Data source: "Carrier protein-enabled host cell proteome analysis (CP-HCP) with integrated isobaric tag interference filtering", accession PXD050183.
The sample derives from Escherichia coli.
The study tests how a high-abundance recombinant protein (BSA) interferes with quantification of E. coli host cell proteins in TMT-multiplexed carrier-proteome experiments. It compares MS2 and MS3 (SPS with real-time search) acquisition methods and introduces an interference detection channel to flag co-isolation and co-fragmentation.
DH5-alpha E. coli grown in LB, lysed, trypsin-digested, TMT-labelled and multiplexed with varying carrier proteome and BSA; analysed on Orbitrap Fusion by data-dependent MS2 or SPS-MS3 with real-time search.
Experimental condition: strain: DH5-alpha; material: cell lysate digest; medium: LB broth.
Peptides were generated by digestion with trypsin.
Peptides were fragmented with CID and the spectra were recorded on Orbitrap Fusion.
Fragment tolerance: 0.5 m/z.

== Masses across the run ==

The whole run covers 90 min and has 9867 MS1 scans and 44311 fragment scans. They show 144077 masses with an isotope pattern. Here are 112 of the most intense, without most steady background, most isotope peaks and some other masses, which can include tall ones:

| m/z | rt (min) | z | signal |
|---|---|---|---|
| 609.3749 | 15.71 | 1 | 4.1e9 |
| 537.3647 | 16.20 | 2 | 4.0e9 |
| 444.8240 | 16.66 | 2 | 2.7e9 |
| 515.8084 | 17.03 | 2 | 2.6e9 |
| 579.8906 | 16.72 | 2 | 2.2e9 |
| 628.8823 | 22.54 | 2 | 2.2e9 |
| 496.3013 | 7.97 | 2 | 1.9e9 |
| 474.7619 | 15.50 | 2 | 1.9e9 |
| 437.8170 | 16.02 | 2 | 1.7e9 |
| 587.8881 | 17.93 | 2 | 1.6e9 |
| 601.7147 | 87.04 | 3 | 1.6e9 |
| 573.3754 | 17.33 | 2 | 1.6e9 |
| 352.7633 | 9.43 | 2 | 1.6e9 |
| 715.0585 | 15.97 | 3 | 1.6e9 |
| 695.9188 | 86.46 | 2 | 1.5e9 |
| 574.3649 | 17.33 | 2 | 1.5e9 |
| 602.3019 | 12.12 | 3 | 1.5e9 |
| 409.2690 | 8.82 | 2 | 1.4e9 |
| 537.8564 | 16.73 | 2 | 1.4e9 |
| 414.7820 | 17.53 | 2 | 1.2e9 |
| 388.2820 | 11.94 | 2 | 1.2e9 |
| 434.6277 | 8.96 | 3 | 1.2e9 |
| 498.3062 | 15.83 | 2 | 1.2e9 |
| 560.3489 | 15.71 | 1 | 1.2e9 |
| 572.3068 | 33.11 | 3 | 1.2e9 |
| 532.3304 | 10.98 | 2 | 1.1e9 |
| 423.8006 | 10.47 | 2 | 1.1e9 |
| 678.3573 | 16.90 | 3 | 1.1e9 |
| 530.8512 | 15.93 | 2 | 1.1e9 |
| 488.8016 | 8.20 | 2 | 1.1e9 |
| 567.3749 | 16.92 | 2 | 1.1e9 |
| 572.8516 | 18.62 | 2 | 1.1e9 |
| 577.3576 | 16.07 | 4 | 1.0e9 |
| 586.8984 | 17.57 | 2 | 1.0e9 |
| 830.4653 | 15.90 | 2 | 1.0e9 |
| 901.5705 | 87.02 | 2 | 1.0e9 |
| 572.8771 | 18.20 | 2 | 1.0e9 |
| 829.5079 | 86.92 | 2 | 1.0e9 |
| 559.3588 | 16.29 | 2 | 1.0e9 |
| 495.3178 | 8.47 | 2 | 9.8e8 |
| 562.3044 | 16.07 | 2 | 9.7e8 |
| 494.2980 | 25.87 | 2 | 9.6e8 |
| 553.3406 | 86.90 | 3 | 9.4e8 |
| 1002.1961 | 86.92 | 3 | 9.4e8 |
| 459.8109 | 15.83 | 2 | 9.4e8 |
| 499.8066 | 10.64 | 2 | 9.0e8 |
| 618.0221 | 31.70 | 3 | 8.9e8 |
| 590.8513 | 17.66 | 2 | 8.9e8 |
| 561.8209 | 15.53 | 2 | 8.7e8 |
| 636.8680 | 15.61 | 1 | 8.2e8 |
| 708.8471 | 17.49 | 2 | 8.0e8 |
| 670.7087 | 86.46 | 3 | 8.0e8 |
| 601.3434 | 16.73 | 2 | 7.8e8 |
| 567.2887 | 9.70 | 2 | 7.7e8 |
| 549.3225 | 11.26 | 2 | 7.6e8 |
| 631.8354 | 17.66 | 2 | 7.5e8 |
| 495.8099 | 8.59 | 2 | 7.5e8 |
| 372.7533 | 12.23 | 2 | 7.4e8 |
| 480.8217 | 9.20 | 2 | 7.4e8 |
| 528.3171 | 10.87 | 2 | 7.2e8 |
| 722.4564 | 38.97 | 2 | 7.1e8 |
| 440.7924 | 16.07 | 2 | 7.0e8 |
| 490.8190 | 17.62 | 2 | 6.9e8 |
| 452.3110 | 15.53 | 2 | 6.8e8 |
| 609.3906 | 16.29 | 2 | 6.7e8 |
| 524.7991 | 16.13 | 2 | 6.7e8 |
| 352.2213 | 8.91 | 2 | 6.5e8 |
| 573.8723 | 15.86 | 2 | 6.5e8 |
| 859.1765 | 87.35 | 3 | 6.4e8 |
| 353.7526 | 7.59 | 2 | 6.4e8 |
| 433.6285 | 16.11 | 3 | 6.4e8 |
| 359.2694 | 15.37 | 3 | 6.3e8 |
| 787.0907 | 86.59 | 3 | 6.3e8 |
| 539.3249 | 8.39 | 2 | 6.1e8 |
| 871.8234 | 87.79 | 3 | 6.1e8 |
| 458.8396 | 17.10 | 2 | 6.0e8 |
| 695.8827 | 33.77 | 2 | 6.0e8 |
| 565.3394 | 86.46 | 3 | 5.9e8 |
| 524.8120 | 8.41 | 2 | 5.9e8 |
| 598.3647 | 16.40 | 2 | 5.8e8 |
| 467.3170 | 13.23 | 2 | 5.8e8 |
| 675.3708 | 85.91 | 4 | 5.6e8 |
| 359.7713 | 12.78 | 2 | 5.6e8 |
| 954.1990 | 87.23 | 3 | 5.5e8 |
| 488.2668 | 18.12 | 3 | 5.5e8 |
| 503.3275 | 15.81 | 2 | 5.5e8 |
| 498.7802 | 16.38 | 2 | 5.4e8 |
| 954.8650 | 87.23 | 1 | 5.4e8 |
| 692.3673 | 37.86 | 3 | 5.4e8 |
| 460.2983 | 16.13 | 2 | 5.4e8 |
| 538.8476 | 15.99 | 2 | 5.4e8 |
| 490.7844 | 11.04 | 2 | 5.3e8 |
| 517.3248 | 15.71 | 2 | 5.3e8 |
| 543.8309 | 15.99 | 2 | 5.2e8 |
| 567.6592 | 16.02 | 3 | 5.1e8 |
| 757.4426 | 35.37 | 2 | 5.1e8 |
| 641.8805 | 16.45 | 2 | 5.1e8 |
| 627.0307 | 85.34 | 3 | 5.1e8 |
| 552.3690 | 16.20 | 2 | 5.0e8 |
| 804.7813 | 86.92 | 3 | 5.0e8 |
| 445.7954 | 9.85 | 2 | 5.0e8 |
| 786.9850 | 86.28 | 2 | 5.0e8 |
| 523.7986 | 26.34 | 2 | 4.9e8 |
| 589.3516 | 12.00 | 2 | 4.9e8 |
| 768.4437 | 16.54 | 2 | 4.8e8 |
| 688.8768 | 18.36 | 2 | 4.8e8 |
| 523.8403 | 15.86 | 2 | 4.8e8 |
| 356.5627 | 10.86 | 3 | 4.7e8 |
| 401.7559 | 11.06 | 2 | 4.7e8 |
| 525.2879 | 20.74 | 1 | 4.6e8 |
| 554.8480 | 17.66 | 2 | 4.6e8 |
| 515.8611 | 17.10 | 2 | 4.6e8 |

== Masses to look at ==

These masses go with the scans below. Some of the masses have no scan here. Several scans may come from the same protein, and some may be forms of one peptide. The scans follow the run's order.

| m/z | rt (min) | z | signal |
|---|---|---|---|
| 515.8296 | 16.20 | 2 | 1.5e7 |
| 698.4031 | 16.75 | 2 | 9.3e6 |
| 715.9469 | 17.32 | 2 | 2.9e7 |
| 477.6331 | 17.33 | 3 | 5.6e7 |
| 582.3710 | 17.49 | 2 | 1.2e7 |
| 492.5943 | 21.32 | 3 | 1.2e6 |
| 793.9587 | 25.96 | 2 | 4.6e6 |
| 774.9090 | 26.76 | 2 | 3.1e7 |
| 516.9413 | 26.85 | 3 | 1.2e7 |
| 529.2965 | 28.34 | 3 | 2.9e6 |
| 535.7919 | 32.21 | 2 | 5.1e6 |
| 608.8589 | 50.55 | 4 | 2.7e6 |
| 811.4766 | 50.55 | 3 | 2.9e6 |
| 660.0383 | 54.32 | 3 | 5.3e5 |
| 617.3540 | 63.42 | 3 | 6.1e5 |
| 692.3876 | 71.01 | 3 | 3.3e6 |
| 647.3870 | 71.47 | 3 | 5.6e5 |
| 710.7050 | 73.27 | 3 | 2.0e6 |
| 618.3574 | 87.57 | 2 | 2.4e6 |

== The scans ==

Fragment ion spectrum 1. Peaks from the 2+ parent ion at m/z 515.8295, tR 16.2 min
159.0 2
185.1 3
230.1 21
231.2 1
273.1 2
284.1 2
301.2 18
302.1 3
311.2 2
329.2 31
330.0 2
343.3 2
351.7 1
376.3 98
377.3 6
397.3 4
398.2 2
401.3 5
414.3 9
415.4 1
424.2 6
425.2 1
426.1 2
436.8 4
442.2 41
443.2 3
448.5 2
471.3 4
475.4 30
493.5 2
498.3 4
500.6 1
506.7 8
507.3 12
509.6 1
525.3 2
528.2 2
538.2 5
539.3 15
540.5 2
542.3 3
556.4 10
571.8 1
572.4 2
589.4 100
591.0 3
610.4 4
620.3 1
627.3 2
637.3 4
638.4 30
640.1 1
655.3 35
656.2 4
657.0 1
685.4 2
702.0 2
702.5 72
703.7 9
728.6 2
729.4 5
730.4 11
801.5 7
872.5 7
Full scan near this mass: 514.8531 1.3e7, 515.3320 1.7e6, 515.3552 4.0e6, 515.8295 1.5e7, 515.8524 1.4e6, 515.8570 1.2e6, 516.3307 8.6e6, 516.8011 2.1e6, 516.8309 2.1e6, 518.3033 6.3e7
Fragment ions: 376.3 is y1+ | 475.4 is y2+ | 589.4 is y3+ | 702.5 is y4+ | 801.5 is y5+ | 401.3 is y5++ | 872.5 is y6+ | 436.8 is y6++ | 159.0 is b2+ | 230.1 is b3+ | 329.2 is b4+ | 442.2 is b5+ | 556.4 is b6+ | 655.3 is b7+ | 311.2 is b4-H2O+ | 424.2 is b5-H2O+ | 538.2 is b6-H2O+ | 539.3 is b6-NH3+ | 637.3 is b7-H2O+ | 638.4 is b7-NH3+ | 301.2 is a4+ | 414.3 is a5+ | 506.7 is p-H2O++ | 377.3 is y1+ isotope | 425.2 is b5-H2O+ isotope | 443.2 is b5+ isotope | 656.2 is b7+ isotope
Possible identities: {"TGAVINVK[TMT6plex]": "99%"}

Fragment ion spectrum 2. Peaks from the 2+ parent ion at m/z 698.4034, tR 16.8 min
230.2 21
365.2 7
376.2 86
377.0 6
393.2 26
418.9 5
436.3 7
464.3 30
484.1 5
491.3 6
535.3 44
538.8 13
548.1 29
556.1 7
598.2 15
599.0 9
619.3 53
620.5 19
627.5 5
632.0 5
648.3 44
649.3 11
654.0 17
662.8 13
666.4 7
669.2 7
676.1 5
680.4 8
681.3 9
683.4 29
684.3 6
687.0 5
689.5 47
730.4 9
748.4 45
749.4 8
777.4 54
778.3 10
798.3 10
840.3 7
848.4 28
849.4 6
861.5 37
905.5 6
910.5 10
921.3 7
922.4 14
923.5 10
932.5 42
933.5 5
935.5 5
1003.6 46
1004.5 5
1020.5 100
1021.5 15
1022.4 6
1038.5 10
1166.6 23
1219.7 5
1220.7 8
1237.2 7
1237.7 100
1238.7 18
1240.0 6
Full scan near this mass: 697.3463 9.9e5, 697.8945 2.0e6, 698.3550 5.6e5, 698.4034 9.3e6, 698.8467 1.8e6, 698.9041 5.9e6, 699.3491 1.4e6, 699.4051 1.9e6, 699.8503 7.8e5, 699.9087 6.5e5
Fragment ions: 376.2 is y1+ | 491.3 is y2+ | 548.1 is y3+ | 619.3 is y4+ | 748.4 is y5+ | 861.5 is y6+ | 932.5 is y7+ | 1003.6 is y8+ | 393.2 is b1+ | 464.3 is b2+ | 535.3 is b3+ | 648.3 is b4+ | 777.4 is b5+ | 848.4 is b6+ | 905.5 is b7+ | 1020.5 is b8+ | 730.4 is y5-H2O+ | 365.2 is a1+ | 436.3 is a2+ | 689.5 is p-H2O++ | 620.5 is y4+ isotope | 649.3 is b4+ isotope | 778.3 is b5+ isotope | 849.4 is b6+ isotope | 933.5 is y7+ isotope | 1004.5 is y8+ isotope | 1021.5 is b8+ isotope
Possible identities: {"[TMT6plex]-YAAIEAGDK[TMT6plex]": "99%"}

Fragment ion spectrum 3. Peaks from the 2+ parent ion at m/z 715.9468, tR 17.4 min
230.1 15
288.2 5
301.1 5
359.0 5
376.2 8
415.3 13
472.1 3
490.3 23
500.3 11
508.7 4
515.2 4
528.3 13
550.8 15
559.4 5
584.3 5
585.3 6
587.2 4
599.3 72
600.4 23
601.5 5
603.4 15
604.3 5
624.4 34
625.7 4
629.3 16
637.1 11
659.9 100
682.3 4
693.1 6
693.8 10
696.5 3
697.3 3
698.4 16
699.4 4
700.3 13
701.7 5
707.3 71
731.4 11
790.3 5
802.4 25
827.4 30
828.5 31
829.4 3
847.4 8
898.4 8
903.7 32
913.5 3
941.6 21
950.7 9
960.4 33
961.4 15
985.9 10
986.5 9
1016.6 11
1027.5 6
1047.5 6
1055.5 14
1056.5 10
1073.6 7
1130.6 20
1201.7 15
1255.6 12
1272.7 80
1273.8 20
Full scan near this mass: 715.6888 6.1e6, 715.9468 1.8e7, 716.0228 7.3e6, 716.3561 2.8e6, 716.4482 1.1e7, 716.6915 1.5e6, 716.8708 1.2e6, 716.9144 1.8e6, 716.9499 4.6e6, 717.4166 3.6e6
Fragment ions: 376.2 is y1+ | 490.3 is y2+ | 603.4 is y3+ | 731.4 is y4+ | 802.4 is y5+ | 903.7 is y6+ | 1016.6 is y7+ | 508.7 is y7++ | 1130.6 is y8+ | 301.1 is b1+ | 415.3 is b2+ | 528.3 is b3+ | 629.3 is b4+ | 700.3 is b5+ | 828.5 is b6+ | 941.6 is b7+ | 1055.5 is b8+ | 585.3 is y3-H2O+ | 682.3 is b5-H2O+ | 500.3 is a3+ | 913.5 is a7+ | 707.3 is p-H2O++ | 604.3 is y3+ isotope | 829.4 is b6+ isotope | 1056.5 is b8+ isotope
Possible identities: {"[TMT6plex]-ANLTAQINK[TMT6plex]": "99%"}

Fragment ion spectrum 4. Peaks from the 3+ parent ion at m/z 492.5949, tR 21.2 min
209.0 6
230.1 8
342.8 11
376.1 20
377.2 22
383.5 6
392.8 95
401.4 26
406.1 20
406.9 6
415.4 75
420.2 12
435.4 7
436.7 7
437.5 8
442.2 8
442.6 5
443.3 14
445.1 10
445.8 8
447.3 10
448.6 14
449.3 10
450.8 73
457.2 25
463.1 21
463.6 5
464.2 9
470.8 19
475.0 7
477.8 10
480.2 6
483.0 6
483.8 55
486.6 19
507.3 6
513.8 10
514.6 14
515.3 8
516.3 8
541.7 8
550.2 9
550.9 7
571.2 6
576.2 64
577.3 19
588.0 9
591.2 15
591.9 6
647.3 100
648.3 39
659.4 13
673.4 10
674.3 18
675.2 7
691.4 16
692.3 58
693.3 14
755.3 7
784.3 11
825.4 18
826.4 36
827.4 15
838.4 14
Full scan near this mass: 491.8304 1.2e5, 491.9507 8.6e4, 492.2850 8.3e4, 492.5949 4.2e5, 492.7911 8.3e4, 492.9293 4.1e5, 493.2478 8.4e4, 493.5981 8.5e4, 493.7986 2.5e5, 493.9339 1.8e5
Fragment ions: 463.1 is y3+ | 576.2 is y4+ | 647.3 is y5+ | 784.3 is y6+ | 392.8 is y6++ | 443.3 is y7++ | 550.2 is y9++ | 377.2 is b1+ | 591.2 is b3+ | 692.3 is b4+ | 415.4 is b5++ | 450.8 is b6++ | 507.3 is b7++ | 571.2 is b8++ | 483.8 is y8-H2O++ | 674.3 is b4-H2O+ | 486.6 is p-H2O+++ | 577.3 is y4+ isotope | 648.3 is y5+ isotope | 675.2 is b4-H2O+ isotope | 693.3 is b4+ isotope
Possible identities: {"[TMT6plex]-FDVTHALQC[Carbamidomethyl]R": "99%"}

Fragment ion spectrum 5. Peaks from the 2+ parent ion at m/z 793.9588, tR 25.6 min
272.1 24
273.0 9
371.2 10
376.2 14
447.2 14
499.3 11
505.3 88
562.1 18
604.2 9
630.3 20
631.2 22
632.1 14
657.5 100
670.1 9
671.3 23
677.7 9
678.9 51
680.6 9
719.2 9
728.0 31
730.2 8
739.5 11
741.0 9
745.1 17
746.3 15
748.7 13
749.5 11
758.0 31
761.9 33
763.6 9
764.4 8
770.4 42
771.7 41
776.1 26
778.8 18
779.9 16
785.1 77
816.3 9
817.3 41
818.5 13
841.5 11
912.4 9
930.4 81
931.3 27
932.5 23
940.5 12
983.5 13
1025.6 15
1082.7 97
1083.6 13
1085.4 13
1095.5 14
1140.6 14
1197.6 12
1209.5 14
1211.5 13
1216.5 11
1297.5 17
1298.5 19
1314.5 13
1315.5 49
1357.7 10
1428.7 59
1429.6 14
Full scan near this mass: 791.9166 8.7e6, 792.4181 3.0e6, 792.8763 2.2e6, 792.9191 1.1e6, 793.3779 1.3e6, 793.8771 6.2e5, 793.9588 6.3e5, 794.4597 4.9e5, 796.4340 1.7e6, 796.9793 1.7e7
Fragment ions: 376.2 is y1+ | 447.2 is y2+ | 657.5 is y4+ | 770.4 is y5+ | 841.5 is y6+ | 1025.6 is y8+ | 1082.7 is y9+ | 1197.6 is y10+ | 505.3 is b2+ | 562.1 is b3+ | 817.3 is b6+ | 930.4 is b7+ | 1140.6 is b9+ | 1211.5 is b10+ | 912.4 is b7-H2O+ | 631.2 is a4+ | 785.1 is p-H2O++ | 818.5 is b6+ isotope | 931.3 is b7+ isotope | 1083.6 is y9+ isotope
Possible identities: {"[TMT6plex]-C[Carbamidomethyl]DGPSALPLAK[TMT6plex]": "99%"}

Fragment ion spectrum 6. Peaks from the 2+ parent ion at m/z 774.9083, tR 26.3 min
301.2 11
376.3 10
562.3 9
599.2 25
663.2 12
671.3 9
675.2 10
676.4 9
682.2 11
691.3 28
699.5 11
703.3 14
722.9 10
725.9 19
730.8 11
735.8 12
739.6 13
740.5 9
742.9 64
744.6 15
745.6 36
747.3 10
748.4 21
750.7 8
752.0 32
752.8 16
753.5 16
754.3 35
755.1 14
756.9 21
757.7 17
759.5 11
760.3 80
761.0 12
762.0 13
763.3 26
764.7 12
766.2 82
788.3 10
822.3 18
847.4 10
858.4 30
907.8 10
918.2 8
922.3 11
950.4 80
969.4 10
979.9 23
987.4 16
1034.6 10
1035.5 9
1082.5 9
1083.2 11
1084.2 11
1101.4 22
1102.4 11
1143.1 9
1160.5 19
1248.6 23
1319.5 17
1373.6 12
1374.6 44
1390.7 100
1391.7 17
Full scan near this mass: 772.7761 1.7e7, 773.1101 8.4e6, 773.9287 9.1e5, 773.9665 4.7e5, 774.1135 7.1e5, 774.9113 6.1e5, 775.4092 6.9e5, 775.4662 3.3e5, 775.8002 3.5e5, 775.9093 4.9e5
Fragment ions: 599.2 is y5+ | 858.4 is y7+ | 987.4 is y8+ | 1101.4 is y9+ | 1248.6 is y10+ | 301.2 is b1+ | 562.3 is b3+ | 691.3 is b4+ | 822.3 is b5+ | 950.4 is b6+ | 1160.5 is b8+ | 1374.6 is b10+ | 663.2 is a4+ | 766.2 is p-H2O++ | 1102.4 is y9+ isotope
Possible identities: {"[TMT6plex]-AFNEMQPIVDR": "99%"}

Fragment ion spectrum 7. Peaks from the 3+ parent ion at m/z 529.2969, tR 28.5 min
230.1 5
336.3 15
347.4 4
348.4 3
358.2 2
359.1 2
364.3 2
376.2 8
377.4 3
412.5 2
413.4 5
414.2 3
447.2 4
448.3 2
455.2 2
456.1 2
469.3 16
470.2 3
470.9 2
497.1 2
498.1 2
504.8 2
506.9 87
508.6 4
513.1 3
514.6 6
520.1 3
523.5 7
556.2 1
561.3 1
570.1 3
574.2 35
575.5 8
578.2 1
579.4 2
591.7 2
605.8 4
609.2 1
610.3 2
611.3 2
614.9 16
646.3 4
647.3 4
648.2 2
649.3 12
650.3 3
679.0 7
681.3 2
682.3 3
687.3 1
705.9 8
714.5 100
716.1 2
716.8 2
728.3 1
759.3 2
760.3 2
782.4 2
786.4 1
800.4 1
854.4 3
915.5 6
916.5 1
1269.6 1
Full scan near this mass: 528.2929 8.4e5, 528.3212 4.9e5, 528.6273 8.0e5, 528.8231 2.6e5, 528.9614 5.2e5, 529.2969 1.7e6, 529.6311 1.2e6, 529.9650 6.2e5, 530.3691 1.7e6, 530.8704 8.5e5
Fragment ions: 376.2 is y1+ | 447.2 is y2+ | 649.3 is y4+ | 506.9 is y7++ | 614.9 is y9++ | 574.2 is b3+ | 786.4 is b5+ | 469.3 is b6++ | 504.8 is b7++ | 570.1 is b8++ | 523.5 is p-H2O+++ | 377.4 is y1+ isotope | 650.3 is y4+ isotope
Possible identities: {"[TMT6plex]-QTDLVEAMAK[TMT6plex] with a sodium ion in place of a proton (+21.982 Da) (unlocalised)": "90%"}

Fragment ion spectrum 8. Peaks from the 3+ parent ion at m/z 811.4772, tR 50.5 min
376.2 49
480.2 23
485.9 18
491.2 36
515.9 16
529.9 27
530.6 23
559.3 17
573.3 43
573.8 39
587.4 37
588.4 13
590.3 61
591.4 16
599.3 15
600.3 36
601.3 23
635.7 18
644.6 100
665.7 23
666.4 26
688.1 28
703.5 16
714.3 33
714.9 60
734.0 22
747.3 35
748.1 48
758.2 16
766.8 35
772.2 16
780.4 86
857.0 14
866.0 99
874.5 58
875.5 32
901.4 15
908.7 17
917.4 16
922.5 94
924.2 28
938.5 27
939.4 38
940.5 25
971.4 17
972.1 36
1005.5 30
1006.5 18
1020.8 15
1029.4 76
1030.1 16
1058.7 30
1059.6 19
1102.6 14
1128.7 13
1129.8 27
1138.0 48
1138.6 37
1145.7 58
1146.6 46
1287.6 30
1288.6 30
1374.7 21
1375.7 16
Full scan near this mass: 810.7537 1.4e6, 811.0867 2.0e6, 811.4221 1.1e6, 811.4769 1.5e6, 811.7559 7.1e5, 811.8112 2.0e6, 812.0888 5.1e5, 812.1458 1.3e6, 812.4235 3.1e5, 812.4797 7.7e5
Fragment ions: 376.2 is y1+ | 491.2 is y2+ | 590.3 is y3+ | 703.5 is y4+ | 874.5 is y6+ | 1005.5 is y7+ | 1287.6 is y10+ | 644.6 is y10++ | 1374.7 is y11+ | 688.1 is y11++ | 587.4 is b1+ | 480.2 is b4++ | 1058.7 is b5+ | 529.9 is b5++ | 1145.7 is b6+ | 573.8 is b6++ | 714.9 is b9++ | 780.4 is b10++ | 922.5 is b13++ | 971.4 is b14++ | 1029.4 is b15++ | 666.4 is b2-H2O+ | 1128.7 is b6-NH3+ | 857.0 is b12-NH3++ or b12-H2O++ | 588.4 is b1+ isotope | 591.4 is y3+ isotope | 875.5 is y6+ isotope | 1006.5 is y7+ isotope | 1059.6 is b5+ isotope | 1146.6 is b6+ isotope | 1288.6 is y10+ isotope | 1375.7 is y11+ isotope
Possible identities: {"[TMT6plex]-K[TMT6plex]PQFVSPGQMGNIVDK[TMT6plex]": "99%"}

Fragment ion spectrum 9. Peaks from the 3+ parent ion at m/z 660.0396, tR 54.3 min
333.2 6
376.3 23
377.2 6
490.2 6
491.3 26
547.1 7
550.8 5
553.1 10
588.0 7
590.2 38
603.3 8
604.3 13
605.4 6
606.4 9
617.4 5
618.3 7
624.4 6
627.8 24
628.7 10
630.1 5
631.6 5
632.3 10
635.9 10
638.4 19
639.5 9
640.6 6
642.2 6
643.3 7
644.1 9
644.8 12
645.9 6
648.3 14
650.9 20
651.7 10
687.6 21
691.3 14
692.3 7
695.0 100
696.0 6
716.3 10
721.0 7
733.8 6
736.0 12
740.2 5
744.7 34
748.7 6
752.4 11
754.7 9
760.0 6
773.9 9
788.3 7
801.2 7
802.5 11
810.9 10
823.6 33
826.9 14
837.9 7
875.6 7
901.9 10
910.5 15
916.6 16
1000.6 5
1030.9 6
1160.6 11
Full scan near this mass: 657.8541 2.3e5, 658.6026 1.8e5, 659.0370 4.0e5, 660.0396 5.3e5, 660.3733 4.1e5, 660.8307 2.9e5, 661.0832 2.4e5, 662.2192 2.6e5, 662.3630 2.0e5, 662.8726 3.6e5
Against scan 8, the neutral mass is about 454.31 Da lighter. Recurring here: scan 8's y1+, y2+, y3+ and y10++. Shifted by that mass, divided by the ion's charge: that scan's b5+ to 604.3 (b3+ here), b6+ to 691.3 (b4+ here), b10++ to 553.1 (b8++ here), b13++ to 695.0 (b11++ here), b14++ to 744.7 (b12++ here).
Fragment ions: 376.3 is y1+ | 491.3 is y2+ | 590.2 is y3+ | 644.8 is y10++ | 810.9 is y13++ | 604.3 is b3+ | 691.3 is b4+ | 553.1 is b8++ | 638.4 is b10++ | 695.0 is b11++ | 744.7 is b12++ | 377.2 is y1+ isotope | 605.4 is b3+ isotope | 692.3 is b4+ isotope
Possible identities: {"[TMT6plex]-QFVSPGQMGNIVDK[TMT6plex]": "99%"}

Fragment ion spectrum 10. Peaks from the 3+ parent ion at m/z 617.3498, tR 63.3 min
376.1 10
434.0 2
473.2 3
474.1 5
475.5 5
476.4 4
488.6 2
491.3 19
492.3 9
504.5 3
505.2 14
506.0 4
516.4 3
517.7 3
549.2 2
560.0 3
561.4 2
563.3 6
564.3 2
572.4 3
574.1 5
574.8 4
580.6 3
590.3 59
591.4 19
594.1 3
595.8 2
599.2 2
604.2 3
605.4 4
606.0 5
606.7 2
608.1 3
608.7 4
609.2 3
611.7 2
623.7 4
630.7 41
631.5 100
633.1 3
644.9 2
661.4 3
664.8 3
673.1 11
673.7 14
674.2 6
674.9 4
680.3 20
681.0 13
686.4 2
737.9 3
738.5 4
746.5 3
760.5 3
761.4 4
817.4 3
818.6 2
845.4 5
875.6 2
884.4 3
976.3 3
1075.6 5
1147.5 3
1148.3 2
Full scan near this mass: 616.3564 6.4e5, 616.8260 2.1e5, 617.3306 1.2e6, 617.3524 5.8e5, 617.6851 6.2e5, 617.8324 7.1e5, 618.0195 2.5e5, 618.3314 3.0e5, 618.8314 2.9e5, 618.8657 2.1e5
Compared with scan 9, this peptide measures about 128.07 Da lighter. Shared peaks include scan 9's y1+, y2+ and y3+. Shifted by that mass, divided by the ion's charge: that scan's b4+ to 563.3 (b3+ here), b11++ to 630.7 (b10++ here), b12++ to 680.3 (b11++ here).
Fragment ions: 376.1 is y1+ | 491.3 is y2+ | 590.3 is y3+ | 817.4 is y5+ | 563.3 is b3+ | 845.4 is b6+ | 1147.5 is b9+ | 630.7 is b10++ | 680.3 is b11++ | 686.4 is y4-NH3+ | 564.3 is b3+ isotope | 591.4 is y3+ isotope | 818.6 is y5+ isotope | 1148.3 is b9+ isotope
Possible identities: {"[TMT6plex]-FVSPGQMGNIVDK[TMT6plex]": "99%"}

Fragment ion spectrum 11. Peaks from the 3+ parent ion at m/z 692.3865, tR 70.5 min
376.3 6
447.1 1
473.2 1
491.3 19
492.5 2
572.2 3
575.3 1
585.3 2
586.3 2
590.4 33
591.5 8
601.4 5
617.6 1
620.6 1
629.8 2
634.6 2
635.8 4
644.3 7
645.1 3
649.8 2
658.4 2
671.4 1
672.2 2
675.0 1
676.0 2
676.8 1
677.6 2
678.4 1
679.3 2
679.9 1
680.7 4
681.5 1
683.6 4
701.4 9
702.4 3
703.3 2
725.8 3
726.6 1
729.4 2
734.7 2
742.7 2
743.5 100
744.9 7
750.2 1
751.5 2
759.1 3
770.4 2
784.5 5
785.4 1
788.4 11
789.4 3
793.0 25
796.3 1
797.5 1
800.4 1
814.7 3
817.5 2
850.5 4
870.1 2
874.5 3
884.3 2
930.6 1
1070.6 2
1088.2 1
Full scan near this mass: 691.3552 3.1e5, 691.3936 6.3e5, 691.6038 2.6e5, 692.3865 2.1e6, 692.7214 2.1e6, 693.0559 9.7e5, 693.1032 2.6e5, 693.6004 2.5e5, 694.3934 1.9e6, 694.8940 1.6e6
Relative to scan 9, the neutral mass is about 97.04 Da heavier. Shared peaks include that scan's y1+, y2+ and y3+. Moved by the same mass, divided by the ion's charge: scan 9's b3+ to 701.4 (b4+ here), b4+ to 788.4 (b5+ here), b8++ to 601.4 (b9++ here), b11++ to 743.5 (b12++ here), b12++ to 793.0 (b13++ here).
Fragment ions: 376.3 is y1+ | 491.3 is y2+ | 590.4 is y3+ | 874.5 is y6+ | 644.3 is y10++ | 701.4 is b4+ | 788.4 is b5+ | 601.4 is b9++ | 743.5 is b12++ | 793.0 is b13++ | 850.5 is b14++ | 585.3 is b3-NH3+ | 591.5 is y3+ isotope | 702.4 is b4+ isotope | 789.4 is b5+ isotope
Possible identities: {"[TMT6plex]-PQFVSPGQMGNIVDK[TMT6plex]": "99%"}

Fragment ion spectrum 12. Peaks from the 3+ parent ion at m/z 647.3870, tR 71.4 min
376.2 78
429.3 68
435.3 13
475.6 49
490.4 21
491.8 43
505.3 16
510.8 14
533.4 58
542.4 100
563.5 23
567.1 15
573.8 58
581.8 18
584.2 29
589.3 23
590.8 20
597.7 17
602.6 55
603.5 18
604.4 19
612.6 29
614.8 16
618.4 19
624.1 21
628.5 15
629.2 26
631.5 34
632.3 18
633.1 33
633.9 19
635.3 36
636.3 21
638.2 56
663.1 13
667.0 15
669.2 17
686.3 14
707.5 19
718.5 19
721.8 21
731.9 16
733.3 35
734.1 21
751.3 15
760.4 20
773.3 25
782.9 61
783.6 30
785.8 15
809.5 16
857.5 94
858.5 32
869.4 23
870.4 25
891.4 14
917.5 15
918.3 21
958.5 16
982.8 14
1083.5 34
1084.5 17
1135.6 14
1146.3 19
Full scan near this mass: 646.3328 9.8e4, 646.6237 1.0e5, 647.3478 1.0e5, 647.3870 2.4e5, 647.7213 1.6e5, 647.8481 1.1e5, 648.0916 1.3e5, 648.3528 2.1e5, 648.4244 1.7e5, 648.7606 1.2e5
Fragment ions: 376.2 is y1+ | 760.4 is y5+ | 857.5 is y6+ | 429.3 is y6++ | 958.5 is y7+ | 869.4 is b6+ | 435.3 is b6++ | 491.8 is b7++ | 1083.5 is b8+ | 542.4 is b8++ | 590.8 is b9++ | 733.3 is b12++ | 782.9 is b13++ | 533.4 is b8-H2O++ | 581.8 is b9-H2O++ | 628.5 is y10++ or y4-NH3+ | 858.5 is y6+ isotope | 1084.5 is b8+ isotope
Possible identities: {"[TMT6plex]-HGNFALLTPDGLVK[TMT6plex]": "98%"}

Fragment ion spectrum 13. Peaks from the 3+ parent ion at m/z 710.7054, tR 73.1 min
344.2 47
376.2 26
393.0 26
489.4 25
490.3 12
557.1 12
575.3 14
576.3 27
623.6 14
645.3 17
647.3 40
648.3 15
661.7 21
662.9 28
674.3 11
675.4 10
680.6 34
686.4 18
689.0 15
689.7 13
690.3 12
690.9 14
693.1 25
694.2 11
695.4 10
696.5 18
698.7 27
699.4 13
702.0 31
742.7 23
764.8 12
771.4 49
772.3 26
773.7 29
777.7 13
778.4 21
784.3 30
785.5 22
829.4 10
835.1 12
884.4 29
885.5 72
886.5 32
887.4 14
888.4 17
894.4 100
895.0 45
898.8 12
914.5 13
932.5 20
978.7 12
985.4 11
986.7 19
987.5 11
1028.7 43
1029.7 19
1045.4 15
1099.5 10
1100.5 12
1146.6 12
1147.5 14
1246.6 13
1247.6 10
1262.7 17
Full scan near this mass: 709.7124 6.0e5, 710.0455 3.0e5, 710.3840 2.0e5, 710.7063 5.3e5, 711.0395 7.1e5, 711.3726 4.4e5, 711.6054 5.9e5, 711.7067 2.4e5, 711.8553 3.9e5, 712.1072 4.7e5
Compared with scan 4, the neutral mass is about 654.33 Da heavier. Recurring here: that scan's y4+, y5+ and y6+.
Fragment ions: 576.3 is y4+ | 647.3 is y5+ | 784.3 is y6+ | 885.5 is y7+ | 1099.5 is y9+ | 1246.6 is y10+ | 680.6 is y11++ | 575.3 is b4+ | 771.4 is b6+ | 884.4 is b7+ | 1146.6 is b9+ | 674.3 is b11++ | 978.7 is b16++ | 623.6 is b10++ or y10++ | 778.4 is y13++ or b13++ | 648.3 is y5+ isotope | 772.3 is b6+ isotope | 886.5 is y7+ isotope | 1247.6 is y10+ isotope
Possible identities: {"[TMT6plex]-SGNSPVIFDVTHALQC[Carbamidomethyl]R": "99%"}

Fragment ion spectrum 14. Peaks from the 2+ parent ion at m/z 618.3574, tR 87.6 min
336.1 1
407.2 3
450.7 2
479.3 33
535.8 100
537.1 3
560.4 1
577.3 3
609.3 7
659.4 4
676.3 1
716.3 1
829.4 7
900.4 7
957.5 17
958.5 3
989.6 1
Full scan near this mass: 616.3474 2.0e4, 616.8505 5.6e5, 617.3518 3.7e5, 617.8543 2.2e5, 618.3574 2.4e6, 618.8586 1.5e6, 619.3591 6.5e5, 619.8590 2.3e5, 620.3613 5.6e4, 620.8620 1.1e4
Fragment ions: 336.1 is y3+ | 407.2 is y4+ | 577.3 is y6+ | 659.4 is b5+ | 716.3 is b6+ | 829.4 is b7+ | 900.4 is b8+ | 957.5 is b9+ | 609.3 is p-H2O++ | 958.5 is b9+ isotope
Possible identities: {"[TMT6plex]-AGMAVGLAGLF": "99%"}

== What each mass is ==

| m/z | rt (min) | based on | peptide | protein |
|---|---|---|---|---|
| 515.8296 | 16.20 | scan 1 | TGAVINVK[TMT6plex] | kdsA |
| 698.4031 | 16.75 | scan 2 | [TMT6plex]-YAAIEAGDK[TMT6plex] | rpsT |
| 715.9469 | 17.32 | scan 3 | [TMT6plex]-ANLTAQINK[TMT6plex] | rpsT |
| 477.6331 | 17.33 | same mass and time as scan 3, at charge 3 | [TMT6plex]-ANLTAQINK[TMT6plex] | rpsT |
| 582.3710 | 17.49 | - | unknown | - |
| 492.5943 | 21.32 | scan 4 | [TMT6plex]-FDVTHALQC[Carbamidomethyl]R | kdsA |
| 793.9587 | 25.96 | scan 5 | [TMT6plex]-C[Carbamidomethyl]DGPSALPLAK[TMT6plex] | kdsA |
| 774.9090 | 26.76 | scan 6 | [TMT6plex]-AFNEMQPIVDR | rpsT |
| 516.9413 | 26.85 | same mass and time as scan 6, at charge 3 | [TMT6plex]-AFNEMQPIVDR | rpsT |
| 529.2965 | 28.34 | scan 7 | [TMT6plex]-QTDLVEAMAK[TMT6plex] plus a sodium ion in place of a proton (+21.982 Da), site not determined | kdsA |
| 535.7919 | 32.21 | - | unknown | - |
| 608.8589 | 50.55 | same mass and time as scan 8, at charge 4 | [TMT6plex]-K[TMT6plex]PQFVSPGQMGNIVDK[TMT6plex] | kdsA |
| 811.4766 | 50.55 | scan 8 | [TMT6plex]-K[TMT6plex]PQFVSPGQMGNIVDK[TMT6plex] | kdsA |
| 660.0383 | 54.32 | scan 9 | [TMT6plex]-QFVSPGQMGNIVDK[TMT6plex] | kdsA |
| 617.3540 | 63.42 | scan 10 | [TMT6plex]-FVSPGQMGNIVDK[TMT6plex] | kdsA |
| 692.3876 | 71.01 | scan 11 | [TMT6plex]-PQFVSPGQMGNIVDK[TMT6plex] | kdsA |
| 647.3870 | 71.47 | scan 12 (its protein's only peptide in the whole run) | [TMT6plex]-HGNFALLTPDGLVK[TMT6plex] | allE (rests on one peptide) |
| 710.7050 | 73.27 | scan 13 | [TMT6plex]-SGNSPVIFDVTHALQC[Carbamidomethyl]R | kdsA |
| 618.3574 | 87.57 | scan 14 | [TMT6plex]-AGMAVGLAGLF | kdsA |

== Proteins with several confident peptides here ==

- Scans 1, 4, 5, 7, 8, 9, 10, 11, 13 and 14: 10 peptides of 2-dehydro-3-deoxyphosphooctonate aldolase (kdsA, Q8XDE7). These scans cover residues 121-154, 191-207, 227-237 and 249-259 of its 284 residues.
- Scans 2, 3 and 6: 3 peptides of Small ribosomal subunit protein bS20 (rpsT, P0A7U9). These scans cover residues 36-44, 50-60 and 77-85 of its 87 residues.